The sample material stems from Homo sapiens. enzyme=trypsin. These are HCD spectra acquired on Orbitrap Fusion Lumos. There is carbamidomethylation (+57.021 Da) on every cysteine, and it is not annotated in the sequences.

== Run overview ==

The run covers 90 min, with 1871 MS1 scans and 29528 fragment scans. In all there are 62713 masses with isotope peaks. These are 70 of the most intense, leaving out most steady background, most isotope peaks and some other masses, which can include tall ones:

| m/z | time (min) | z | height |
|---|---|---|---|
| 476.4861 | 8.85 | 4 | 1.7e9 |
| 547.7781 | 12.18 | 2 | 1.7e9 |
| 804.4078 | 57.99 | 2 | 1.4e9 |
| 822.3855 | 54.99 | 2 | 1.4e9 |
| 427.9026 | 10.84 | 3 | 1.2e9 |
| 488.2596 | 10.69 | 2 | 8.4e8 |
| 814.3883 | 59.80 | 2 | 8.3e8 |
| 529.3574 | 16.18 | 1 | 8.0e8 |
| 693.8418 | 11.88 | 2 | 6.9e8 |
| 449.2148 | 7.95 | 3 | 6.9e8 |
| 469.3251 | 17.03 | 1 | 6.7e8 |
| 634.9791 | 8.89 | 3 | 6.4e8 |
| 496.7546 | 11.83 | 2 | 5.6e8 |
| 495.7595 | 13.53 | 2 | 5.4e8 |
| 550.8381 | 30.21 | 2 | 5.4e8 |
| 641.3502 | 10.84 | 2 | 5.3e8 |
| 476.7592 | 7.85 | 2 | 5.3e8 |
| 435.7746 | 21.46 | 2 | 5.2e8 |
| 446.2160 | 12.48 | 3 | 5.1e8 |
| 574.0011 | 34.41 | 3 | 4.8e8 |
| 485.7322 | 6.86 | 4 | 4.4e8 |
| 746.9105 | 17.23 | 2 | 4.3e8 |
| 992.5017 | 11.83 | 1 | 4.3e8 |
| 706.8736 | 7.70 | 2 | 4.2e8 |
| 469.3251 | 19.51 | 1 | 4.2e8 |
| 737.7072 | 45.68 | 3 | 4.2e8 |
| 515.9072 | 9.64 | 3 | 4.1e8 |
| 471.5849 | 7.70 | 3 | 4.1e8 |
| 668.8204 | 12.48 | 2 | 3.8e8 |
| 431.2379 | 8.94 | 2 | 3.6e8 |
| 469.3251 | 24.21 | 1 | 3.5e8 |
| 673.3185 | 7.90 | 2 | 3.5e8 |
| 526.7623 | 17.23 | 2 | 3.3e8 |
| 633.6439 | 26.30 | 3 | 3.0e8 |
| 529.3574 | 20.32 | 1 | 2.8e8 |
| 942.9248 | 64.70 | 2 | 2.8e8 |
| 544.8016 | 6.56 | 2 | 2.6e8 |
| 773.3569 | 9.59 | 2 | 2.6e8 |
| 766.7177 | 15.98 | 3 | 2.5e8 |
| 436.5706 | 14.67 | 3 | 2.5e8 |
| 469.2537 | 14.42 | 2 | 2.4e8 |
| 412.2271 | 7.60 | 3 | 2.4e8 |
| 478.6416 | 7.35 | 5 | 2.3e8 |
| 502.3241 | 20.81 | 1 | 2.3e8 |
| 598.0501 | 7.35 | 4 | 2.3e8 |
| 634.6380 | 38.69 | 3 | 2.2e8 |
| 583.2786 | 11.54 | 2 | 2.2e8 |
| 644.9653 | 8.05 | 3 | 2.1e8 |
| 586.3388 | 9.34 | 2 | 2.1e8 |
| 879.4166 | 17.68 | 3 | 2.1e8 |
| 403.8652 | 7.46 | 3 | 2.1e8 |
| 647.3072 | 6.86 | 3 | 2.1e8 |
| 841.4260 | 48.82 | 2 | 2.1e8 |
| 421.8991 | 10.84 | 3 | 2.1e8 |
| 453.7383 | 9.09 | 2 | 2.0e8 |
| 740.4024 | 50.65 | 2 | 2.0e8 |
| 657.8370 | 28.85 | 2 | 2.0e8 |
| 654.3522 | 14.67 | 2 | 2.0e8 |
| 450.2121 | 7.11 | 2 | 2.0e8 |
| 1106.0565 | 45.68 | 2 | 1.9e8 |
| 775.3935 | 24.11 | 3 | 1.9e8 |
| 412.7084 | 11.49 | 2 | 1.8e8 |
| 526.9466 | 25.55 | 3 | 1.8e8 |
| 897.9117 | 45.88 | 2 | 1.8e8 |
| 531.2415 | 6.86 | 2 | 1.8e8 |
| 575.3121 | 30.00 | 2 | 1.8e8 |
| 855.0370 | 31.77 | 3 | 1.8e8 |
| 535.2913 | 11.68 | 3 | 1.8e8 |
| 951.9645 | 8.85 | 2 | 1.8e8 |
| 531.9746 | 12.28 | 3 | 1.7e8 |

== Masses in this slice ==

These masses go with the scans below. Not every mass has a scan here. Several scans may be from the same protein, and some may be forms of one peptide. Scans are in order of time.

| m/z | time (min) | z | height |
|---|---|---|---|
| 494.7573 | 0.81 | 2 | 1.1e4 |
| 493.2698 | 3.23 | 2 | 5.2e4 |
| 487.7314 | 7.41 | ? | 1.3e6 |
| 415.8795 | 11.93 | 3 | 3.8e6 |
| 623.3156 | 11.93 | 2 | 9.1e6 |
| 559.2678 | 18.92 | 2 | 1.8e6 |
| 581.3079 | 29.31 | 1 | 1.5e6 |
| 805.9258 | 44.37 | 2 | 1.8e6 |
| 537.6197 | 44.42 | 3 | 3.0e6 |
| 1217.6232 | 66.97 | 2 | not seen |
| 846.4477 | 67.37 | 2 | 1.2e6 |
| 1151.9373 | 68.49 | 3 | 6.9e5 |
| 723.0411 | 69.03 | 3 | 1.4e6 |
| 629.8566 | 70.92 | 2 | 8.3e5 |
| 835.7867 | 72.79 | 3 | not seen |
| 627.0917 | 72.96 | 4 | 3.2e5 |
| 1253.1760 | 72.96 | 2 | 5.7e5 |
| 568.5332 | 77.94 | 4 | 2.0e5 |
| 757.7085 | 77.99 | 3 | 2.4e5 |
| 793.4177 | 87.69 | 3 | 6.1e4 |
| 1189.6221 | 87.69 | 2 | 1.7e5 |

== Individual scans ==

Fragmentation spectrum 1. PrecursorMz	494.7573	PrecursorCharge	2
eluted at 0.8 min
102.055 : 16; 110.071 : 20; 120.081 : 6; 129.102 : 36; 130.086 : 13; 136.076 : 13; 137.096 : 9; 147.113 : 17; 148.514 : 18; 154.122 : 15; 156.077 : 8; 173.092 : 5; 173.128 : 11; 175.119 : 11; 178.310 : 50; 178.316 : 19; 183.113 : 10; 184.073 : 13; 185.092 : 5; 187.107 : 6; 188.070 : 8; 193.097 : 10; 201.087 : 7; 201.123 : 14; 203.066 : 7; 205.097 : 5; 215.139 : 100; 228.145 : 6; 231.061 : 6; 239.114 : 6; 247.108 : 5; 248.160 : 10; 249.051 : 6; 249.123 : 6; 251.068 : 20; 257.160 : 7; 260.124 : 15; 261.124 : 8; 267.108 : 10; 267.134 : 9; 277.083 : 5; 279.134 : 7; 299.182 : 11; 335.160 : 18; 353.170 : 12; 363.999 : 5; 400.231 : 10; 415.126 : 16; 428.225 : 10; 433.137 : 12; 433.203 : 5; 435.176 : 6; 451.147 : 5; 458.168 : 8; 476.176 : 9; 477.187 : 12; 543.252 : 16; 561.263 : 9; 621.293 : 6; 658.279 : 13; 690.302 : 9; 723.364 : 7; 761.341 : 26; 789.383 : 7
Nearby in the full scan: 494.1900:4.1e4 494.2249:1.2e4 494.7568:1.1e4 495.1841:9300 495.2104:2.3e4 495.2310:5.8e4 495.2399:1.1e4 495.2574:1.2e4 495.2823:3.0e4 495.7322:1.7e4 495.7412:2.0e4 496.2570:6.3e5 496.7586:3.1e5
Proposed sequence: KVAEQEER
Confidence: probable, 90%
Competing matches: nothing close
Source protein: Sorting nexin-29 (SNX29, Q8TEQ0)
Peak assignments: 175.119 y1; 433.203 y3; 561.263 y4; 690.302 y5; 761.341 y6; 543.252 y4-H2O; 102.055 E immonium

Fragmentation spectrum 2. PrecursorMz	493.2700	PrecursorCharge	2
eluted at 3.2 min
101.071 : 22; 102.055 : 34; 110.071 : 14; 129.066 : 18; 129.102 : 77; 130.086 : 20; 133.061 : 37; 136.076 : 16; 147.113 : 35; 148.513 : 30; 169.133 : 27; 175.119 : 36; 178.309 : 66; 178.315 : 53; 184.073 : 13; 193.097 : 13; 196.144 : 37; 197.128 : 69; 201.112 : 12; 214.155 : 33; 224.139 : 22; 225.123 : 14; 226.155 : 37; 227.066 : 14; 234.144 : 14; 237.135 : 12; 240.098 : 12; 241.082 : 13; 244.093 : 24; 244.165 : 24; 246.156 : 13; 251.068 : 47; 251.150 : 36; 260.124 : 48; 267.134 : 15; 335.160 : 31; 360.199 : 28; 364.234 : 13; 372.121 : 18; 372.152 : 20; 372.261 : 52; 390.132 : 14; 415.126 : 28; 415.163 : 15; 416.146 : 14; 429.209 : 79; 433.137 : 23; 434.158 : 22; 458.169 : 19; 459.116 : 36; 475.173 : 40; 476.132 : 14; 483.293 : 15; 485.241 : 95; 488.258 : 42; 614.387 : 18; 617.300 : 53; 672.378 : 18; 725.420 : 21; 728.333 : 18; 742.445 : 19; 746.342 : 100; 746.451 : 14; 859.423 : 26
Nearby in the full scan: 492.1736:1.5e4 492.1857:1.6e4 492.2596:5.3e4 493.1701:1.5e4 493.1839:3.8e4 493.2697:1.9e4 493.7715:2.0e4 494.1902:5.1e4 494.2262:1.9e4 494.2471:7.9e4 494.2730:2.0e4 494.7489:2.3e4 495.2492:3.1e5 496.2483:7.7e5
Proposed sequence: DQQLEPKK
Confidence: secure, 98%
Competing matches: nothing close
Source protein: Stromal membrane-associated protein 1 (SMAP1, Q8IYB5)
Peak assignments: 147.113 y1; 372.261 y3; 614.387 y5; 742.445 y6; 244.093 b2; 372.152 b3; 485.241 b4; 129.102 y1-H2O; 130.086 y1-NH3; 483.293 y4-H2O; 725.420 y6-NH3; 227.066 b2-NH3; 101.071 Q immonium; 102.055 E immonium

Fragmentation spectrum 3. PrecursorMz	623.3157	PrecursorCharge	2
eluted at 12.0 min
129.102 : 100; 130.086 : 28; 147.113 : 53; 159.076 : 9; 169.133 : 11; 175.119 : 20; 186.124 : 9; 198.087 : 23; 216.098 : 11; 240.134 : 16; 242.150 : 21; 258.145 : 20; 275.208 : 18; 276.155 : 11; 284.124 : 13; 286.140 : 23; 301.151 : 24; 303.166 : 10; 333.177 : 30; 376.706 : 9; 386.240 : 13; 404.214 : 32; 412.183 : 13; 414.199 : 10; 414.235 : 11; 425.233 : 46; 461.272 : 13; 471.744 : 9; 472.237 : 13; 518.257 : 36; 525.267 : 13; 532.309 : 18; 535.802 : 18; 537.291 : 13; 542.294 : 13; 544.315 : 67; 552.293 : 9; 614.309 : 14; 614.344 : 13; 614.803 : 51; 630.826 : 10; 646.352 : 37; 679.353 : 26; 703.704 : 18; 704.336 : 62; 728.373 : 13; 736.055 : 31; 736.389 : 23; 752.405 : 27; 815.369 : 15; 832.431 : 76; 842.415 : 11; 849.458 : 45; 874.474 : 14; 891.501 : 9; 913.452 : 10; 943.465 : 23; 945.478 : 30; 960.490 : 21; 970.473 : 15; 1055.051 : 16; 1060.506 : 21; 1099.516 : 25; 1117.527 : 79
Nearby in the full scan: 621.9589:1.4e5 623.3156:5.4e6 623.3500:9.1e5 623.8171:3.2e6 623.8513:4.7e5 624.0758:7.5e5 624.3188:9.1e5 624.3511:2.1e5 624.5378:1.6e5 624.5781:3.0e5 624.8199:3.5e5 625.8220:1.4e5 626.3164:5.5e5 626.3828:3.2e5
Proposed sequence: KGDLQWNAGEK
Confidence: secure, 99%
Competing matches: nothing close
Source protein: Clathrin coat assembly protein AP180 (SNAP91, O60641)
Peak assignments: 147.113 y1; 276.155 y2; 333.177 y3; 404.214 y4; 518.257 y5; 704.336 y6; 945.478 y8; 1060.506 y9; 1117.527 y10; 186.124 b2; 301.151 b3; 414.235 b4; 542.294 b5; 728.373 b6; 842.415 b7; 913.452 b8; 970.473 b9; 1099.516 b10; 129.102 y1-H2O; 130.086 y1-NH3; 258.145 y2-H2O; 815.369 y7-NH3; 284.124 b3-NH3; 525.267 b5-NH3; 386.240 a4; 614.309 precursor-H2O++; 614.803 precursor-NH3++; 242.150 int LQ; 286.140 int GDL; 414.199 int GDLQ

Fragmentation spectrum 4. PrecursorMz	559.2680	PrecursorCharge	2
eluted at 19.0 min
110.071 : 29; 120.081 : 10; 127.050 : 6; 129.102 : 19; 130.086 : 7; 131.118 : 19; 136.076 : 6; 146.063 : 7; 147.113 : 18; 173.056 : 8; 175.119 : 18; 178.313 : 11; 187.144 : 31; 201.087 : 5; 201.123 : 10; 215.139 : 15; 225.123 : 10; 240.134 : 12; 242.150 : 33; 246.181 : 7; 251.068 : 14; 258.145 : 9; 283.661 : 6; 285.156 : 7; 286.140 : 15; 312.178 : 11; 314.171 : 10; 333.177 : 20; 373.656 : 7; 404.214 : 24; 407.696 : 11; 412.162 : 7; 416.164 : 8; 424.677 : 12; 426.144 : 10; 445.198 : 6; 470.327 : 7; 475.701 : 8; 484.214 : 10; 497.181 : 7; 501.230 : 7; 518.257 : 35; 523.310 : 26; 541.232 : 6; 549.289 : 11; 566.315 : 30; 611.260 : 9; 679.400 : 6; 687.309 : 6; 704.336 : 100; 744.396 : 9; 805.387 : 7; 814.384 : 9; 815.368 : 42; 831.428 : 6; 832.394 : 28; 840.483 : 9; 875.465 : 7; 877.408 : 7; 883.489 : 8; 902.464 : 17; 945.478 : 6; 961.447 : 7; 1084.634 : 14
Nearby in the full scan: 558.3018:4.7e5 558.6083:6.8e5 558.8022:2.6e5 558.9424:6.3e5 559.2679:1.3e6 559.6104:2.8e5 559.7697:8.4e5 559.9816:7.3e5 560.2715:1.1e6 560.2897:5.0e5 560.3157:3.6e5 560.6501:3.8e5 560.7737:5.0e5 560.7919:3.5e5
Against scan 3, this peptide measures about 128.10 Da lighter. Shared peaks include scan 3's y1, y3, y4, y5, y6 and y8. Moved by the same mass: that scan's b3 to 173.056 (b2 here), b4 to 286.140 (b3 here).
Proposed sequence: GDLQWNAGEK
Confidence: secure, 99%
Competing matches: nothing close
Source protein: Clathrin coat assembly protein AP180 (SNAP91, O60641)
Peak assignments: 147.113 y1; 333.177 y3; 404.214 y4; 518.257 y5; 704.336 y6; 832.394 y7; 945.478 y8; 173.056 b2; 286.140 b3; 129.102 y1-H2O; 130.086 y1-NH3; 501.230 y5-NH3; 687.309 y6-NH3; 814.384 y7-H2O; 815.368 y7-NH3; 407.696 y7-H2O++; 258.145 a3

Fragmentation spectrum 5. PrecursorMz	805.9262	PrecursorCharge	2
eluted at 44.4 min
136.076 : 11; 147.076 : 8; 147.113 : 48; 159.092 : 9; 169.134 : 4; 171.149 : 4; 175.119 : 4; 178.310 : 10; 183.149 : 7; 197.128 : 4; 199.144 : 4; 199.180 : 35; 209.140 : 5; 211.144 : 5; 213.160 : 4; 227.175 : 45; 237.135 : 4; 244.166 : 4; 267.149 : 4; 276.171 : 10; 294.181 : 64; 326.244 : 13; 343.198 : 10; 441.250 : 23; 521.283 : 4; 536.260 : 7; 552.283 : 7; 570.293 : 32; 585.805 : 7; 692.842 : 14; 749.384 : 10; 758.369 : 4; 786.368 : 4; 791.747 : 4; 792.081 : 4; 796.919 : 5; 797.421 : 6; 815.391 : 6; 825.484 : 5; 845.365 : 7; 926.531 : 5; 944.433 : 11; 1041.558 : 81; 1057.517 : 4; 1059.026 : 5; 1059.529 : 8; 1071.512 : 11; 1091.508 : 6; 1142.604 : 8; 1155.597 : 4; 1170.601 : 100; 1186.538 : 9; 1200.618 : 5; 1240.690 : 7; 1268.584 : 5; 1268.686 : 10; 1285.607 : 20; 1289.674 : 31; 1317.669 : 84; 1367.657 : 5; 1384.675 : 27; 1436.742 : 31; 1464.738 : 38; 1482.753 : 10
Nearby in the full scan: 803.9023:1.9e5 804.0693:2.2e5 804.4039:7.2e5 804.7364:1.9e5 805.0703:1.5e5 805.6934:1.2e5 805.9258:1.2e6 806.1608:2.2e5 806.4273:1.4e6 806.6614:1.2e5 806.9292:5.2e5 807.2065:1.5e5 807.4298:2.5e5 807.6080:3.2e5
Proposed sequence: LLVVDRETDEFFK
Confidence: secure, 99%
Competing matches: nothing close
Source protein: Na(+)/H(+) exchange regulatory cofactor NHE-RF1 (NHERF1, O14745)
Peak assignments: 147.113 y1; 294.181 y2; 441.250 y3; 570.293 y4; 786.368 y6; 1071.512 y8; 536.260 y8++; 1186.538 y9; 1285.607 y10; 1384.675 y11; 692.842 y11++; 749.384 y12++; 227.175 b2; 326.244 b3; 825.484 b7; 926.531 b8; 1041.558 b9; 521.283 b9++; 1170.601 b10; 585.805 b10++; 1317.669 b11; 1464.738 b12; 276.171 y2-H2O; 552.283 y4-H2O; 1268.584 y10-NH3; 1367.657 y11-NH3; 199.180 a2; 1142.604 a10; 1289.674 a11; 1436.742 a12; 796.919 precursor-H2O++; 171.149 int VV-CO; 199.144 int VV; 213.160 int LV; 797.421 precursor-H2O++ M+1

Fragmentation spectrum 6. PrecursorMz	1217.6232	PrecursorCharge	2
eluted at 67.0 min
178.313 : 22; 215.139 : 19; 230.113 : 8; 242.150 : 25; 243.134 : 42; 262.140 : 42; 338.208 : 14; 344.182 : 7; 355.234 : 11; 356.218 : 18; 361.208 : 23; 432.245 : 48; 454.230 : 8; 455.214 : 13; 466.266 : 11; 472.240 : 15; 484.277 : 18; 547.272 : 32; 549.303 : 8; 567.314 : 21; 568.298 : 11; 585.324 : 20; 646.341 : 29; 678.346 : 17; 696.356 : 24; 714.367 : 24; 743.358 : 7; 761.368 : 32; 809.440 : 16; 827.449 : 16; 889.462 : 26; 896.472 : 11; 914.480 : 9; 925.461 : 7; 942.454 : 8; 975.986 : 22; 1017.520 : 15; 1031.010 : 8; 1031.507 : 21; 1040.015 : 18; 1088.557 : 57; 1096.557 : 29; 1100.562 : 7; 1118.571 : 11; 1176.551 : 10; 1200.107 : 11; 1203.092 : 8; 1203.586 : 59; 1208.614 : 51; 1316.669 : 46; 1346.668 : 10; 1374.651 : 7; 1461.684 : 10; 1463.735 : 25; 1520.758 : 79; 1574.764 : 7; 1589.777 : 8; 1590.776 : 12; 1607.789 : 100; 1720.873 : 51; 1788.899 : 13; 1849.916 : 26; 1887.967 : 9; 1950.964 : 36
Proposed sequence: ELLQTELSGFLDAQKDVDAVDK
Confidence: secure, 99%
Competing matches: nothing close
Source protein: Protein S100-A1 (S100A1, P23297)
Peak assignments: 262.140 y2; 361.208 y3; 432.245 y4; 547.272 y5; 646.341 y6; 761.368 y7; 889.462 y8; 1017.520 y9; 1088.557 y10; 1203.586 y11; 1316.669 y12; 1463.735 y13; 1520.758 y14; 1607.789 y15; 1720.873 y16; 1849.916 y17; 925.461 y17++; 1950.964 y18; 975.986 y18++; 1040.015 y19++; 1096.557 y20++; 243.134 b2; 356.218 b3; 484.277 b4; 585.324 b5; 714.367 b6; 827.449 b7; 914.480 b8; 1118.571 b10; 1788.899 b16; 1887.967 b17; 344.182 y3-NH3; 743.358 y7-H2O; 1589.777 y15-H2O; 1590.776 y15-NH3; 1031.010 y19-H2O++; 1031.507 y19-NH3++; 338.208 b3-H2O; 466.266 b4-H2O; 567.314 b5-H2O; 568.298 b5-NH3; 696.356 b6-H2O; 809.440 b7-H2O; 896.472 b8-H2O; 1100.562 b10-H2O; 215.139 a2; 1208.614 precursor-H2O++; 230.113 int QT; 242.150 int LQ; 355.234 int LLQ; 472.240 int LQTE

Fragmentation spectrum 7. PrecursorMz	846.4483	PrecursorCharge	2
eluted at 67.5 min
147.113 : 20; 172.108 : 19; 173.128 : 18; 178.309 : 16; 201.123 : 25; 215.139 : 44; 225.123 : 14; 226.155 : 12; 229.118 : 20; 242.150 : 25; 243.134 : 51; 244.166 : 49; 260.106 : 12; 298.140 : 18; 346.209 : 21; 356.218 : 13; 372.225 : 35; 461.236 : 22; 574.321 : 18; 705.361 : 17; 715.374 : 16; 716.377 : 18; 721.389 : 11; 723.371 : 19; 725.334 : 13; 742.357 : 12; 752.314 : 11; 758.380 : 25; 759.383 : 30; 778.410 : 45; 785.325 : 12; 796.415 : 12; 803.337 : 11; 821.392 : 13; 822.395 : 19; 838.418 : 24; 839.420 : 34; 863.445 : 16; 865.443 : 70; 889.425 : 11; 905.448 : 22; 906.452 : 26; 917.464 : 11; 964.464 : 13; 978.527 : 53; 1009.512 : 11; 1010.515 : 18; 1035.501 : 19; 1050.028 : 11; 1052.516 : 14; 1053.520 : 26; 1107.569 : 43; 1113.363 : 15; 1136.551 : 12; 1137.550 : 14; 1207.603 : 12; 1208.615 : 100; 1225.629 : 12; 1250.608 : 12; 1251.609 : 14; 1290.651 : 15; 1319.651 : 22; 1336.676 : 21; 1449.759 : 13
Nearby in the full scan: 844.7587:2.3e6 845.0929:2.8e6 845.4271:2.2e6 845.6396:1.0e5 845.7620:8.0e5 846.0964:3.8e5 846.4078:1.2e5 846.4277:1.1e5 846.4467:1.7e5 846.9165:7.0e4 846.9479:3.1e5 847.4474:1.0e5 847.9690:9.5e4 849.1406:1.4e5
Against scan 6, the neutral mass is about 742.35 Da lighter. Shared peaks include that scan's b2 and b3. Moved by the same mass: scan 6's y8 to 147.113 (y1 here), y10 to 346.209 (y3 here), y11 to 461.236 (y4 here), y12 to 574.321 (y5 here), y13 to 721.389 (y6 here).
Proposed sequence: ELLQTELSGFLDAQK
Confidence: secure, 99%
Competing matches: nothing close
Source protein: Protein S100-A1 (S100A1, P23297)
Peak assignments: 147.113 y1; 346.209 y3; 461.236 y4; 574.321 y5; 721.389 y6; 778.410 y7; 865.443 y8; 978.527 y9; 1107.569 y10; 1208.615 y11; 1336.676 y12; 1449.759 y13; 243.134 b2; 356.218 b3; 1319.651 y12-NH3; 716.377 y13-H2O++; 225.123 b2-H2O; 215.139 a2; 173.128 int LS-CO; 201.123 int LS; 229.118 int LD; 242.150 int LQ

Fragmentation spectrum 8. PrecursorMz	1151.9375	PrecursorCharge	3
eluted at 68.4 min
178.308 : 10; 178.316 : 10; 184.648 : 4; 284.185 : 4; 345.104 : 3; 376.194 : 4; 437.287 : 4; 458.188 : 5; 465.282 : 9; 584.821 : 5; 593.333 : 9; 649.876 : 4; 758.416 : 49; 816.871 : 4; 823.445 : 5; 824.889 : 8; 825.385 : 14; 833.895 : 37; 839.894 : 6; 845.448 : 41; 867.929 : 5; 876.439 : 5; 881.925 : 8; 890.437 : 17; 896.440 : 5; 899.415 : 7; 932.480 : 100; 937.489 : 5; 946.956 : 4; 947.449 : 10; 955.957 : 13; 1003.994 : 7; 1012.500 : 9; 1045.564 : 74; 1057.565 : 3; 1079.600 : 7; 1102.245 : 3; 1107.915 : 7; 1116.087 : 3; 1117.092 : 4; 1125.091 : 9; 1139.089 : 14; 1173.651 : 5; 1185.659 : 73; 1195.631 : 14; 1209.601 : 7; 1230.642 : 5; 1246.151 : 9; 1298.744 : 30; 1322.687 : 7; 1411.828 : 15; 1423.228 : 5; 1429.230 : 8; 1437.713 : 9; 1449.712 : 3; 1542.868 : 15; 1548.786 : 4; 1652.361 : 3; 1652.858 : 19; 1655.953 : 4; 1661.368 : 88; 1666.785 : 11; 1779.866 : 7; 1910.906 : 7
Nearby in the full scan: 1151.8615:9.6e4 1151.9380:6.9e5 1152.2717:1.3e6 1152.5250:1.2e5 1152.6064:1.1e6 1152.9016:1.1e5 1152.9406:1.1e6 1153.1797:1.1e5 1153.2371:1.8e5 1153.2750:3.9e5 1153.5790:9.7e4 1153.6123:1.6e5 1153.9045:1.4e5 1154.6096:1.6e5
Proposed sequence: no reliable match

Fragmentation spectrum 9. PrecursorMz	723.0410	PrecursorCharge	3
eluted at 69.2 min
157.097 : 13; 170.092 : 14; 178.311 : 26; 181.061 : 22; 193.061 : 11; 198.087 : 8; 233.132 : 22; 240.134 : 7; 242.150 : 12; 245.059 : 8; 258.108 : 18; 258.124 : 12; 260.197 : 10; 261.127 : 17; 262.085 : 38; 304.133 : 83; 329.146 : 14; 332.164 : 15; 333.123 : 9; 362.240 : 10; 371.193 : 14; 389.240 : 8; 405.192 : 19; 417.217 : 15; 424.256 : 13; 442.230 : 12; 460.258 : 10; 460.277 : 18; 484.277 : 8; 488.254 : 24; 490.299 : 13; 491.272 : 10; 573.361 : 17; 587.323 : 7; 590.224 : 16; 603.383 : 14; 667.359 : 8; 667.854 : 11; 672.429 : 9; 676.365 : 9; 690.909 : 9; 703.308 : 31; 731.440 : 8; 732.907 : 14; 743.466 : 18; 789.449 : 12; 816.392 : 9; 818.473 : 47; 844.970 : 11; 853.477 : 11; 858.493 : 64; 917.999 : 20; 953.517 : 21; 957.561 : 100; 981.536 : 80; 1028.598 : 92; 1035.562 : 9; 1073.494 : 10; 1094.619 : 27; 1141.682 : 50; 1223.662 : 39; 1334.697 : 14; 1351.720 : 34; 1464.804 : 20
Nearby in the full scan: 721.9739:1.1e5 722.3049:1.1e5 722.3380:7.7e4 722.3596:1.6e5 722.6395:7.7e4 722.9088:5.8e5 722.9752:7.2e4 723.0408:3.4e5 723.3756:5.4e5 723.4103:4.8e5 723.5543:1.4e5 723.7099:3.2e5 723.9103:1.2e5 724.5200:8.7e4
Proposed sequence: NM(+15.99)AEQIIQEIYSQIQSKK
Confidence: secure, 99%
Competing matches: nothing close
Source protein: Transketolase (TKT, P29401)
Peak assignments: 362.240 y3; 490.299 y4; 603.383 y5; 731.440 y6; 818.473 y7; 981.536 y8; 491.272 y8++; 1094.619 y9; 1223.662 y10; 1351.720 y11; 676.365 y11++; 1464.804 y12; 732.907 y12++; 789.449 y13++; 853.477 y14++; 917.999 y15++; 953.517 y16++; 262.085 b2; 333.123 b3; 590.224 b5; 703.308 b6; 816.392 b7; 1073.494 b9; 1334.697 y11-NH3; 667.359 y11-H2O++; 667.854 y11-NH3++; 844.970 y14-NH3++; 198.087 b2-CH4SO; 245.059 b2-NH3; 242.150 int QI; 258.108 int EQ; 329.146 int AEQ; 371.193 int EQI; 442.230 int AEQI; 484.277 int EQII

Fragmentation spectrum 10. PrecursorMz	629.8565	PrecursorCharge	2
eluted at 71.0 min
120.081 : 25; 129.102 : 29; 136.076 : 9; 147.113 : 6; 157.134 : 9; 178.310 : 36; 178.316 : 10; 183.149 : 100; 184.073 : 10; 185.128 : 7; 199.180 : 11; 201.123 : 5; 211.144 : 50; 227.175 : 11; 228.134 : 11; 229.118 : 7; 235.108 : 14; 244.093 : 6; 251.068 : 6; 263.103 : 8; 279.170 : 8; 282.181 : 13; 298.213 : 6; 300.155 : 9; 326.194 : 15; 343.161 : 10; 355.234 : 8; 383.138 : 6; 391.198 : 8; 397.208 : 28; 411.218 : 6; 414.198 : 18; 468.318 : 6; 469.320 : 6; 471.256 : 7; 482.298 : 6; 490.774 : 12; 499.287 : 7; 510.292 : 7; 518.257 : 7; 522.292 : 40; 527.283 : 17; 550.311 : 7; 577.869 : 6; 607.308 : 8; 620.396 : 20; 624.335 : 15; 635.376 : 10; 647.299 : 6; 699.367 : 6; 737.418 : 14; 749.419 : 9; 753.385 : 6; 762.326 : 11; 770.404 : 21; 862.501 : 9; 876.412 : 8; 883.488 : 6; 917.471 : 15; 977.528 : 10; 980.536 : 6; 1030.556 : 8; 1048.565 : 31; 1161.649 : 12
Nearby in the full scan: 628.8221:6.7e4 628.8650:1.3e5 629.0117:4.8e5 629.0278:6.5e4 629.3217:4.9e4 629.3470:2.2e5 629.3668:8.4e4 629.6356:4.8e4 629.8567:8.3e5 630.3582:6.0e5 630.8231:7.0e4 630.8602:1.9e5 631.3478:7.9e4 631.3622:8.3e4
Proposed sequence: PLADLNIKDFL
Confidence: secure, 99%
Competing matches: nothing close
Source protein: Clathrin coat assembly protein AP180 (SNAP91, O60641)
Peak assignments: 279.170 y2; 522.292 y4; 635.376 y5; 749.419 y6; 862.501 y7; 977.528 y8; 1048.565 y9; 1161.649 y10; 211.144 b2; 282.181 b3; 397.208 b4; 510.292 b5; 624.335 b6; 737.418 b7; 980.536 b9; 490.774 b9++; 1030.556 y9-H2O; 607.308 b6-NH3; 183.149 a2; 482.298 a5; 157.134 int LA-CO; 185.128 int LA; 201.123 int DL-CO; 228.134 int LN; 229.118 int DL; 235.108 int DF-CO; 263.103 int DF; 300.155 int LAD; 343.161 int DLN; 391.198 int KDF; 414.198 int ADLN; 471.256 int NIKD; 120.081 F immonium

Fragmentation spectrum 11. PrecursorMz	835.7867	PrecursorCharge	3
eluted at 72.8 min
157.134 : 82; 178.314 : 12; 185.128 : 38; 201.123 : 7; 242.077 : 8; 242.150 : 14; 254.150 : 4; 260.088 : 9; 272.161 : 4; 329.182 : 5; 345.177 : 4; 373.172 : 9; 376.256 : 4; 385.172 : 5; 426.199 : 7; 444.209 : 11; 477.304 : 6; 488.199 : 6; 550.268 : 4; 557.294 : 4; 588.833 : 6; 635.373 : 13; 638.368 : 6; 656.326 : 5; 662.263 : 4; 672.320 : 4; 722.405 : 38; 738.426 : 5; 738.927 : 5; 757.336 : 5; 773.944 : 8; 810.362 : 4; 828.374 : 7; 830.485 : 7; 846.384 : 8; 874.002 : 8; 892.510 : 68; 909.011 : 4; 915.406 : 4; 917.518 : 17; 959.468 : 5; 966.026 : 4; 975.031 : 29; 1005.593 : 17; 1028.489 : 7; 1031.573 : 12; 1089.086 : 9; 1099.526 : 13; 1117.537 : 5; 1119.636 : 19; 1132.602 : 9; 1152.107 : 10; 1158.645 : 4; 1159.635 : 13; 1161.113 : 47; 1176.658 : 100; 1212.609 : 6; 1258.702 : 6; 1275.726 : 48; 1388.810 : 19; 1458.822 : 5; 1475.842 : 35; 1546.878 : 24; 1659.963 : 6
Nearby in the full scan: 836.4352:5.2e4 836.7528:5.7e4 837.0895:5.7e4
Proposed sequence: ALGSDLDSSLASLVGNLGISGTTTKK
Confidence: secure, 99%
Competing matches: nothing close
Source protein: Clathrin coat assembly protein AP180 (SNAP91, O60641)
Peak assignments: 376.256 y3; 477.304 y4; 635.373 y6; 722.405 y7; 892.510 y9; 1005.593 y10; 1119.636 y11; 1176.658 y12; 588.833 y12++; 1275.726 y13; 638.368 y13++; 1388.810 y14; 1475.842 y15; 738.426 y15++; 1546.878 y16; 773.944 y16++; 1659.963 y17; 830.485 y17++; 874.002 y18++; 917.518 y19++; 975.031 y20++; 1031.573 y21++; 1089.086 y22++; 1132.602 y23++; 1161.113 y24++; 185.128 b2; 242.150 b3; 329.182 b4; 444.209 b5; 557.294 b6; 672.320 b7; 846.384 b9; 959.468 b10; 1117.537 b12; 1158.645 y12-H2O; 1159.635 y12-NH3; 1258.702 y13-NH3; 1458.822 y15-NH3; 909.011 y19-NH3++; 966.026 y20-H2O++; 1152.107 y24-H2O++; 426.199 b5-H2O; 828.374 b9-H2O; 1099.526 b12-H2O; 1212.609 b13-H2O; 157.134 a2; 201.123 int SL; 242.077 int GSD-H2O; 254.150 int SLA-H2O; 260.088 int GSD; 272.161 int SLA; 373.172 int LGSD; 738.927 y15++ M+1

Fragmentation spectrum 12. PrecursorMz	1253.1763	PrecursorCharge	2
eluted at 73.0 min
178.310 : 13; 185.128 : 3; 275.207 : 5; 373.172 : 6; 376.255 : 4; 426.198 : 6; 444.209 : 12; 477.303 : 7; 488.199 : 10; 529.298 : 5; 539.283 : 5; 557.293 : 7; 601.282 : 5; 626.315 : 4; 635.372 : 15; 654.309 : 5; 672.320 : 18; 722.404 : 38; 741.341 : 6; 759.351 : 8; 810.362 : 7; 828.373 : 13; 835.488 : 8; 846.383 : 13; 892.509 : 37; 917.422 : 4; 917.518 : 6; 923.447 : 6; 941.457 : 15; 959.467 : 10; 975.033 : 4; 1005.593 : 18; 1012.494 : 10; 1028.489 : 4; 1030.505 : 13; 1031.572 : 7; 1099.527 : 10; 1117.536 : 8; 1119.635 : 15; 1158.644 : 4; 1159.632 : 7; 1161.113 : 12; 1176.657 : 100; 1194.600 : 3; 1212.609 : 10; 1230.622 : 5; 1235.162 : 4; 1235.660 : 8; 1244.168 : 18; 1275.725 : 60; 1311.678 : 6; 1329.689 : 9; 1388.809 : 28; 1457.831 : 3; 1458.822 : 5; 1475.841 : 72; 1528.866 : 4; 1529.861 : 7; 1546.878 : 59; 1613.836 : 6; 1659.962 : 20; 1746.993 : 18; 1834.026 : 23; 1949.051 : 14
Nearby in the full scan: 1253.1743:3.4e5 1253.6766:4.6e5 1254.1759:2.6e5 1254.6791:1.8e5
Same neutral mass as scan 11, in a different charge state and at about the same time. The peaks in common include scan 11's y14, y15, y16, y17, y19++, y20++, y21++ and y24++.
Proposed sequence: ALGSDLDSSLASLVGNLGISGTTTKK
Confidence: secure, 99%
Competing matches: nothing close
Source protein: Clathrin coat assembly protein AP180 (SNAP91, O60641)
Peak assignments: 275.207 y2; 376.255 y3; 477.303 y4; 635.372 y6; 722.404 y7; 835.488 y8; 892.509 y9; 1005.593 y10; 1119.635 y11; 1176.657 y12; 1275.725 y13; 1388.809 y14; 1475.841 y15; 1546.878 y16; 1659.962 y17; 1746.993 y18; 1834.026 y19; 917.518 y19++; 1949.051 y20; 975.033 y20++; 1031.572 y21++; 1161.113 y24++; 185.128 b2; 444.209 b5; 557.293 b6; 672.320 b7; 759.351 b8; 846.383 b9; 959.467 b10; 1030.505 b11; 1117.536 b12; 1230.622 b13; 1329.689 b14; 1613.836 b17; 1158.644 y12-H2O; 1159.632 y12-NH3; 1457.831 y15-H2O; 1458.822 y15-NH3; 1528.866 y16-H2O; 1529.861 y16-NH3; 426.198 b5-H2O; 539.283 b6-H2O; 654.309 b7-H2O; 741.341 b8-H2O; 828.373 b9-H2O; 941.457 b10-H2O; 1012.494 b11-H2O; 1099.527 b12-H2O; 1212.609 b13-H2O; 1311.678 b14-H2O; 529.298 a6; 1244.168 precursor-H2O++; 373.172 int LGSD

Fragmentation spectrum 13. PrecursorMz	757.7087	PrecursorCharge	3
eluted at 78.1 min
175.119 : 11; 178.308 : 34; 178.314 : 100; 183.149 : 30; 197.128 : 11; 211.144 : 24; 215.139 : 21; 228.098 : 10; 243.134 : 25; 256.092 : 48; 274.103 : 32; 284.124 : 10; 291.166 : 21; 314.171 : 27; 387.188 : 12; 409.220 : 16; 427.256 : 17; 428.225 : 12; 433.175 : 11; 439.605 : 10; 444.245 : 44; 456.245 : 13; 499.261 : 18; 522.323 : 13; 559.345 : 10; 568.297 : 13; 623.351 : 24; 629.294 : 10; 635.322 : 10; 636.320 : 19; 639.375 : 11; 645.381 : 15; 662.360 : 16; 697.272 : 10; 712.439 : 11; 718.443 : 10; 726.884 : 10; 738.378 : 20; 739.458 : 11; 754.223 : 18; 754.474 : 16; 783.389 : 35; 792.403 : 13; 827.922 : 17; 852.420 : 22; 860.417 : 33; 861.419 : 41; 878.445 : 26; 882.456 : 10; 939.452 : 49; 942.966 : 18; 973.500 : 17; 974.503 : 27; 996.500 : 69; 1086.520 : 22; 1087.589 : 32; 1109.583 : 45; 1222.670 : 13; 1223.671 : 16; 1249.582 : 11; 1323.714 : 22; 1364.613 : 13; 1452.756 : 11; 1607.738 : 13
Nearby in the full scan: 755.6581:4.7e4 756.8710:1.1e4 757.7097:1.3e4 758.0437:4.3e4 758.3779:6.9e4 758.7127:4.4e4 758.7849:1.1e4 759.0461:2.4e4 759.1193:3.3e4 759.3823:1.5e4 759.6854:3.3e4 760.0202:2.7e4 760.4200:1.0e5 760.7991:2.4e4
Proposed sequence: GSELETAMETLINVFHAHSGK
Confidence: secure, 99%
Competing matches: nothing close
Source protein: Protein S100-A1 (S100A1, P23297)
Peak assignments: 291.166 y3; 428.225 y4; 499.261 y5; 636.320 y6; 783.389 y7; 882.456 y8; 996.500 y9; 1109.583 y10; 1222.670 y11; 1323.714 y12; 662.360 y12++; 1452.756 y13; 726.884 y13++; 792.403 y14++; 827.922 y15++; 878.445 y16++; 942.966 y17++; 274.103 b3; 387.188 b4; 256.092 b3-H2O; 433.175 int ETAM; 1223.671 y11 M+1
Likely also present: ELAILLGMLDPAEK [z=2] - 243.134 b2; 314.171 b3; 427.256 b4; 444.245 y4; 860.417 y8; 973.500 y9

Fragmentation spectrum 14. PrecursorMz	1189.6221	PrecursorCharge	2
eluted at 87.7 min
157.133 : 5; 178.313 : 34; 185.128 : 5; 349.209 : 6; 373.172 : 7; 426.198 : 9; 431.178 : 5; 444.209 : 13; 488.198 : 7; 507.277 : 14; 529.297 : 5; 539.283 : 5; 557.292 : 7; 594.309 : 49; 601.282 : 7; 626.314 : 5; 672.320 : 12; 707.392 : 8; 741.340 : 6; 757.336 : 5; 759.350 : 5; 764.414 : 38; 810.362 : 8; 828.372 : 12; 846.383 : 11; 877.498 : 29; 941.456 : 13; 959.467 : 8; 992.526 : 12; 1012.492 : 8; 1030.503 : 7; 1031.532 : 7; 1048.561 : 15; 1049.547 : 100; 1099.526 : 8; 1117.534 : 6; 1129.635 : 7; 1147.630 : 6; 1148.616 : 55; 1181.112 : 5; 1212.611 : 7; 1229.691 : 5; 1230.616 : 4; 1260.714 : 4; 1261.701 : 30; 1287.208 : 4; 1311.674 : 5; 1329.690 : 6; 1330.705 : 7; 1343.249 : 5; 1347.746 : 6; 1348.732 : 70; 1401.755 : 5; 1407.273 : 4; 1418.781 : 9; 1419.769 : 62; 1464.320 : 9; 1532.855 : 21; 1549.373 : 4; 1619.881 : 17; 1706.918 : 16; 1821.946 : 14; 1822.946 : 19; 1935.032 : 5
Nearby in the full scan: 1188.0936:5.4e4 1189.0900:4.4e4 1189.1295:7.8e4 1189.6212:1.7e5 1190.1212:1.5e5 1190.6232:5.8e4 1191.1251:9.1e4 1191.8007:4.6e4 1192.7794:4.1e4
Compared with scan 12, this peptide measures about 127.11 Da lighter. Recurring here: that scan's b7, b8, b9, b10, b11, b12, b13 and b14. Shifted by that mass: scan 12's y11 to 992.526 (y10 here), y12 to 1049.547 (y11 here), y13 to 1148.616 (y12 here), y14 to 1261.701 (y13 here), y15 to 1348.732 (y14 here).
Proposed sequence: ALGSDLDSSLASLVGN(+0.98)LGISGTTTK
Confidence: secure, 99%
Competing matches: nothing close
Source protein: Clathrin coat assembly protein AP180 (SNAP91, O60641)
Peak assignments: 349.209 y3; 507.277 y5; 594.309 y6; 707.392 y7; 764.414 y8; 877.498 y9; 992.526 y10; 1049.547 y11; 1148.616 y12; 1261.701 y13; 1348.732 y14; 1419.769 y15; 1532.855 y16; 1619.881 y17; 1706.918 y18; 1821.946 y19; 1935.032 y20; 185.128 b2; 444.209 b5; 557.292 b6; 672.320 b7; 759.350 b8; 846.383 b9; 959.467 b10; 1030.503 b11; 1117.534 b12; 1230.616 b13; 1329.690 b14; 1031.532 y11-H2O; 1401.755 y15-H2O; 426.198 b5-H2O; 539.283 b6-H2O; 741.340 b8-H2O; 828.372 b9-H2O; 941.456 b10-H2O; 1012.492 b11-H2O; 1099.526 b12-H2O; 1212.611 b13-H2O; 1311.674 b14-H2O; 157.133 a2; 529.297 a6; 1181.112 precursor-NH3++; 373.172 int LGSD; 431.178 int SDLD; 1822.946 y19 M+1

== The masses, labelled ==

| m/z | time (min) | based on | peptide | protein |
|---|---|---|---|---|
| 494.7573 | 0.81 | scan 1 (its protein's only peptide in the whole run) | KVAEQEER | SNX29 (rests on one peptide) |
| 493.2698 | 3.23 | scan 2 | DQQLEPKK | SMAP1 |
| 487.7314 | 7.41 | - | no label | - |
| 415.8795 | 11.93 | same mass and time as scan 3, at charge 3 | KGDLQWNAGEK | SNAP91 |
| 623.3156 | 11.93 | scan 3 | KGDLQWNAGEK | SNAP91 |
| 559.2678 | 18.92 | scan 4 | GDLQWNAGEK | SNAP91 |
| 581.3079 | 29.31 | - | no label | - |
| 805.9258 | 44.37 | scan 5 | LLVVDRETDEFFK | NHERF1 |
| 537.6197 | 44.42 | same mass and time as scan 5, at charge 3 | LLVVDRETDEFFK | NHERF1 |
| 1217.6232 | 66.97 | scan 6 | ELLQTELSGFLDAQKDVDAVDK | S100A1 |
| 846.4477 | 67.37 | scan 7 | ELLQTELSGFLDAQK | S100A1 |
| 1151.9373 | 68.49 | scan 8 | no label | - |
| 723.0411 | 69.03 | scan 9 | NM(+15.99)AEQIIQEIYSQIQSKK | TKT |
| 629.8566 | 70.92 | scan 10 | PLADLNIKDFL | SNAP91 |
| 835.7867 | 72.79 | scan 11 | ALGSDLDSSLASLVGNLGISGTTTKK | SNAP91 |
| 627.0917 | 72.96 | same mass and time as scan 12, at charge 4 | ALGSDLDSSLASLVGNLGISGTTTKK | SNAP91 |
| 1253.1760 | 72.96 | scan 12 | ALGSDLDSSLASLVGNLGISGTTTKK | SNAP91 |
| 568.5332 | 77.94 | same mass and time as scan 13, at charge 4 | GSELETAMETLINVFHAHSGK | S100A1 |
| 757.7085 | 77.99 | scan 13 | GSELETAMETLINVFHAHSGK | S100A1 |
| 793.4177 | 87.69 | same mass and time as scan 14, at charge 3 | ALGSDLDSSLASLVGN(+0.98)LGISGTTTK | SNAP91 |
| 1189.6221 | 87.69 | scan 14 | ALGSDLDSSLASLVGN(+0.98)LGISGTTTK | SNAP91 |

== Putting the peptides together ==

- Scans 3, 4, 10, 11, 12 and 14: 5 peptides of Clathrin coat assembly protein AP180 (SNAP91, O60641). These scans cover residues 752-787 and 897-907 of its 907 residues.
- Scans 6, 7 and 13: 3 peptides of Protein S100-A1 (S100A1, P23297). These scans cover residues 2-22 and 36-57 of its 94 residues.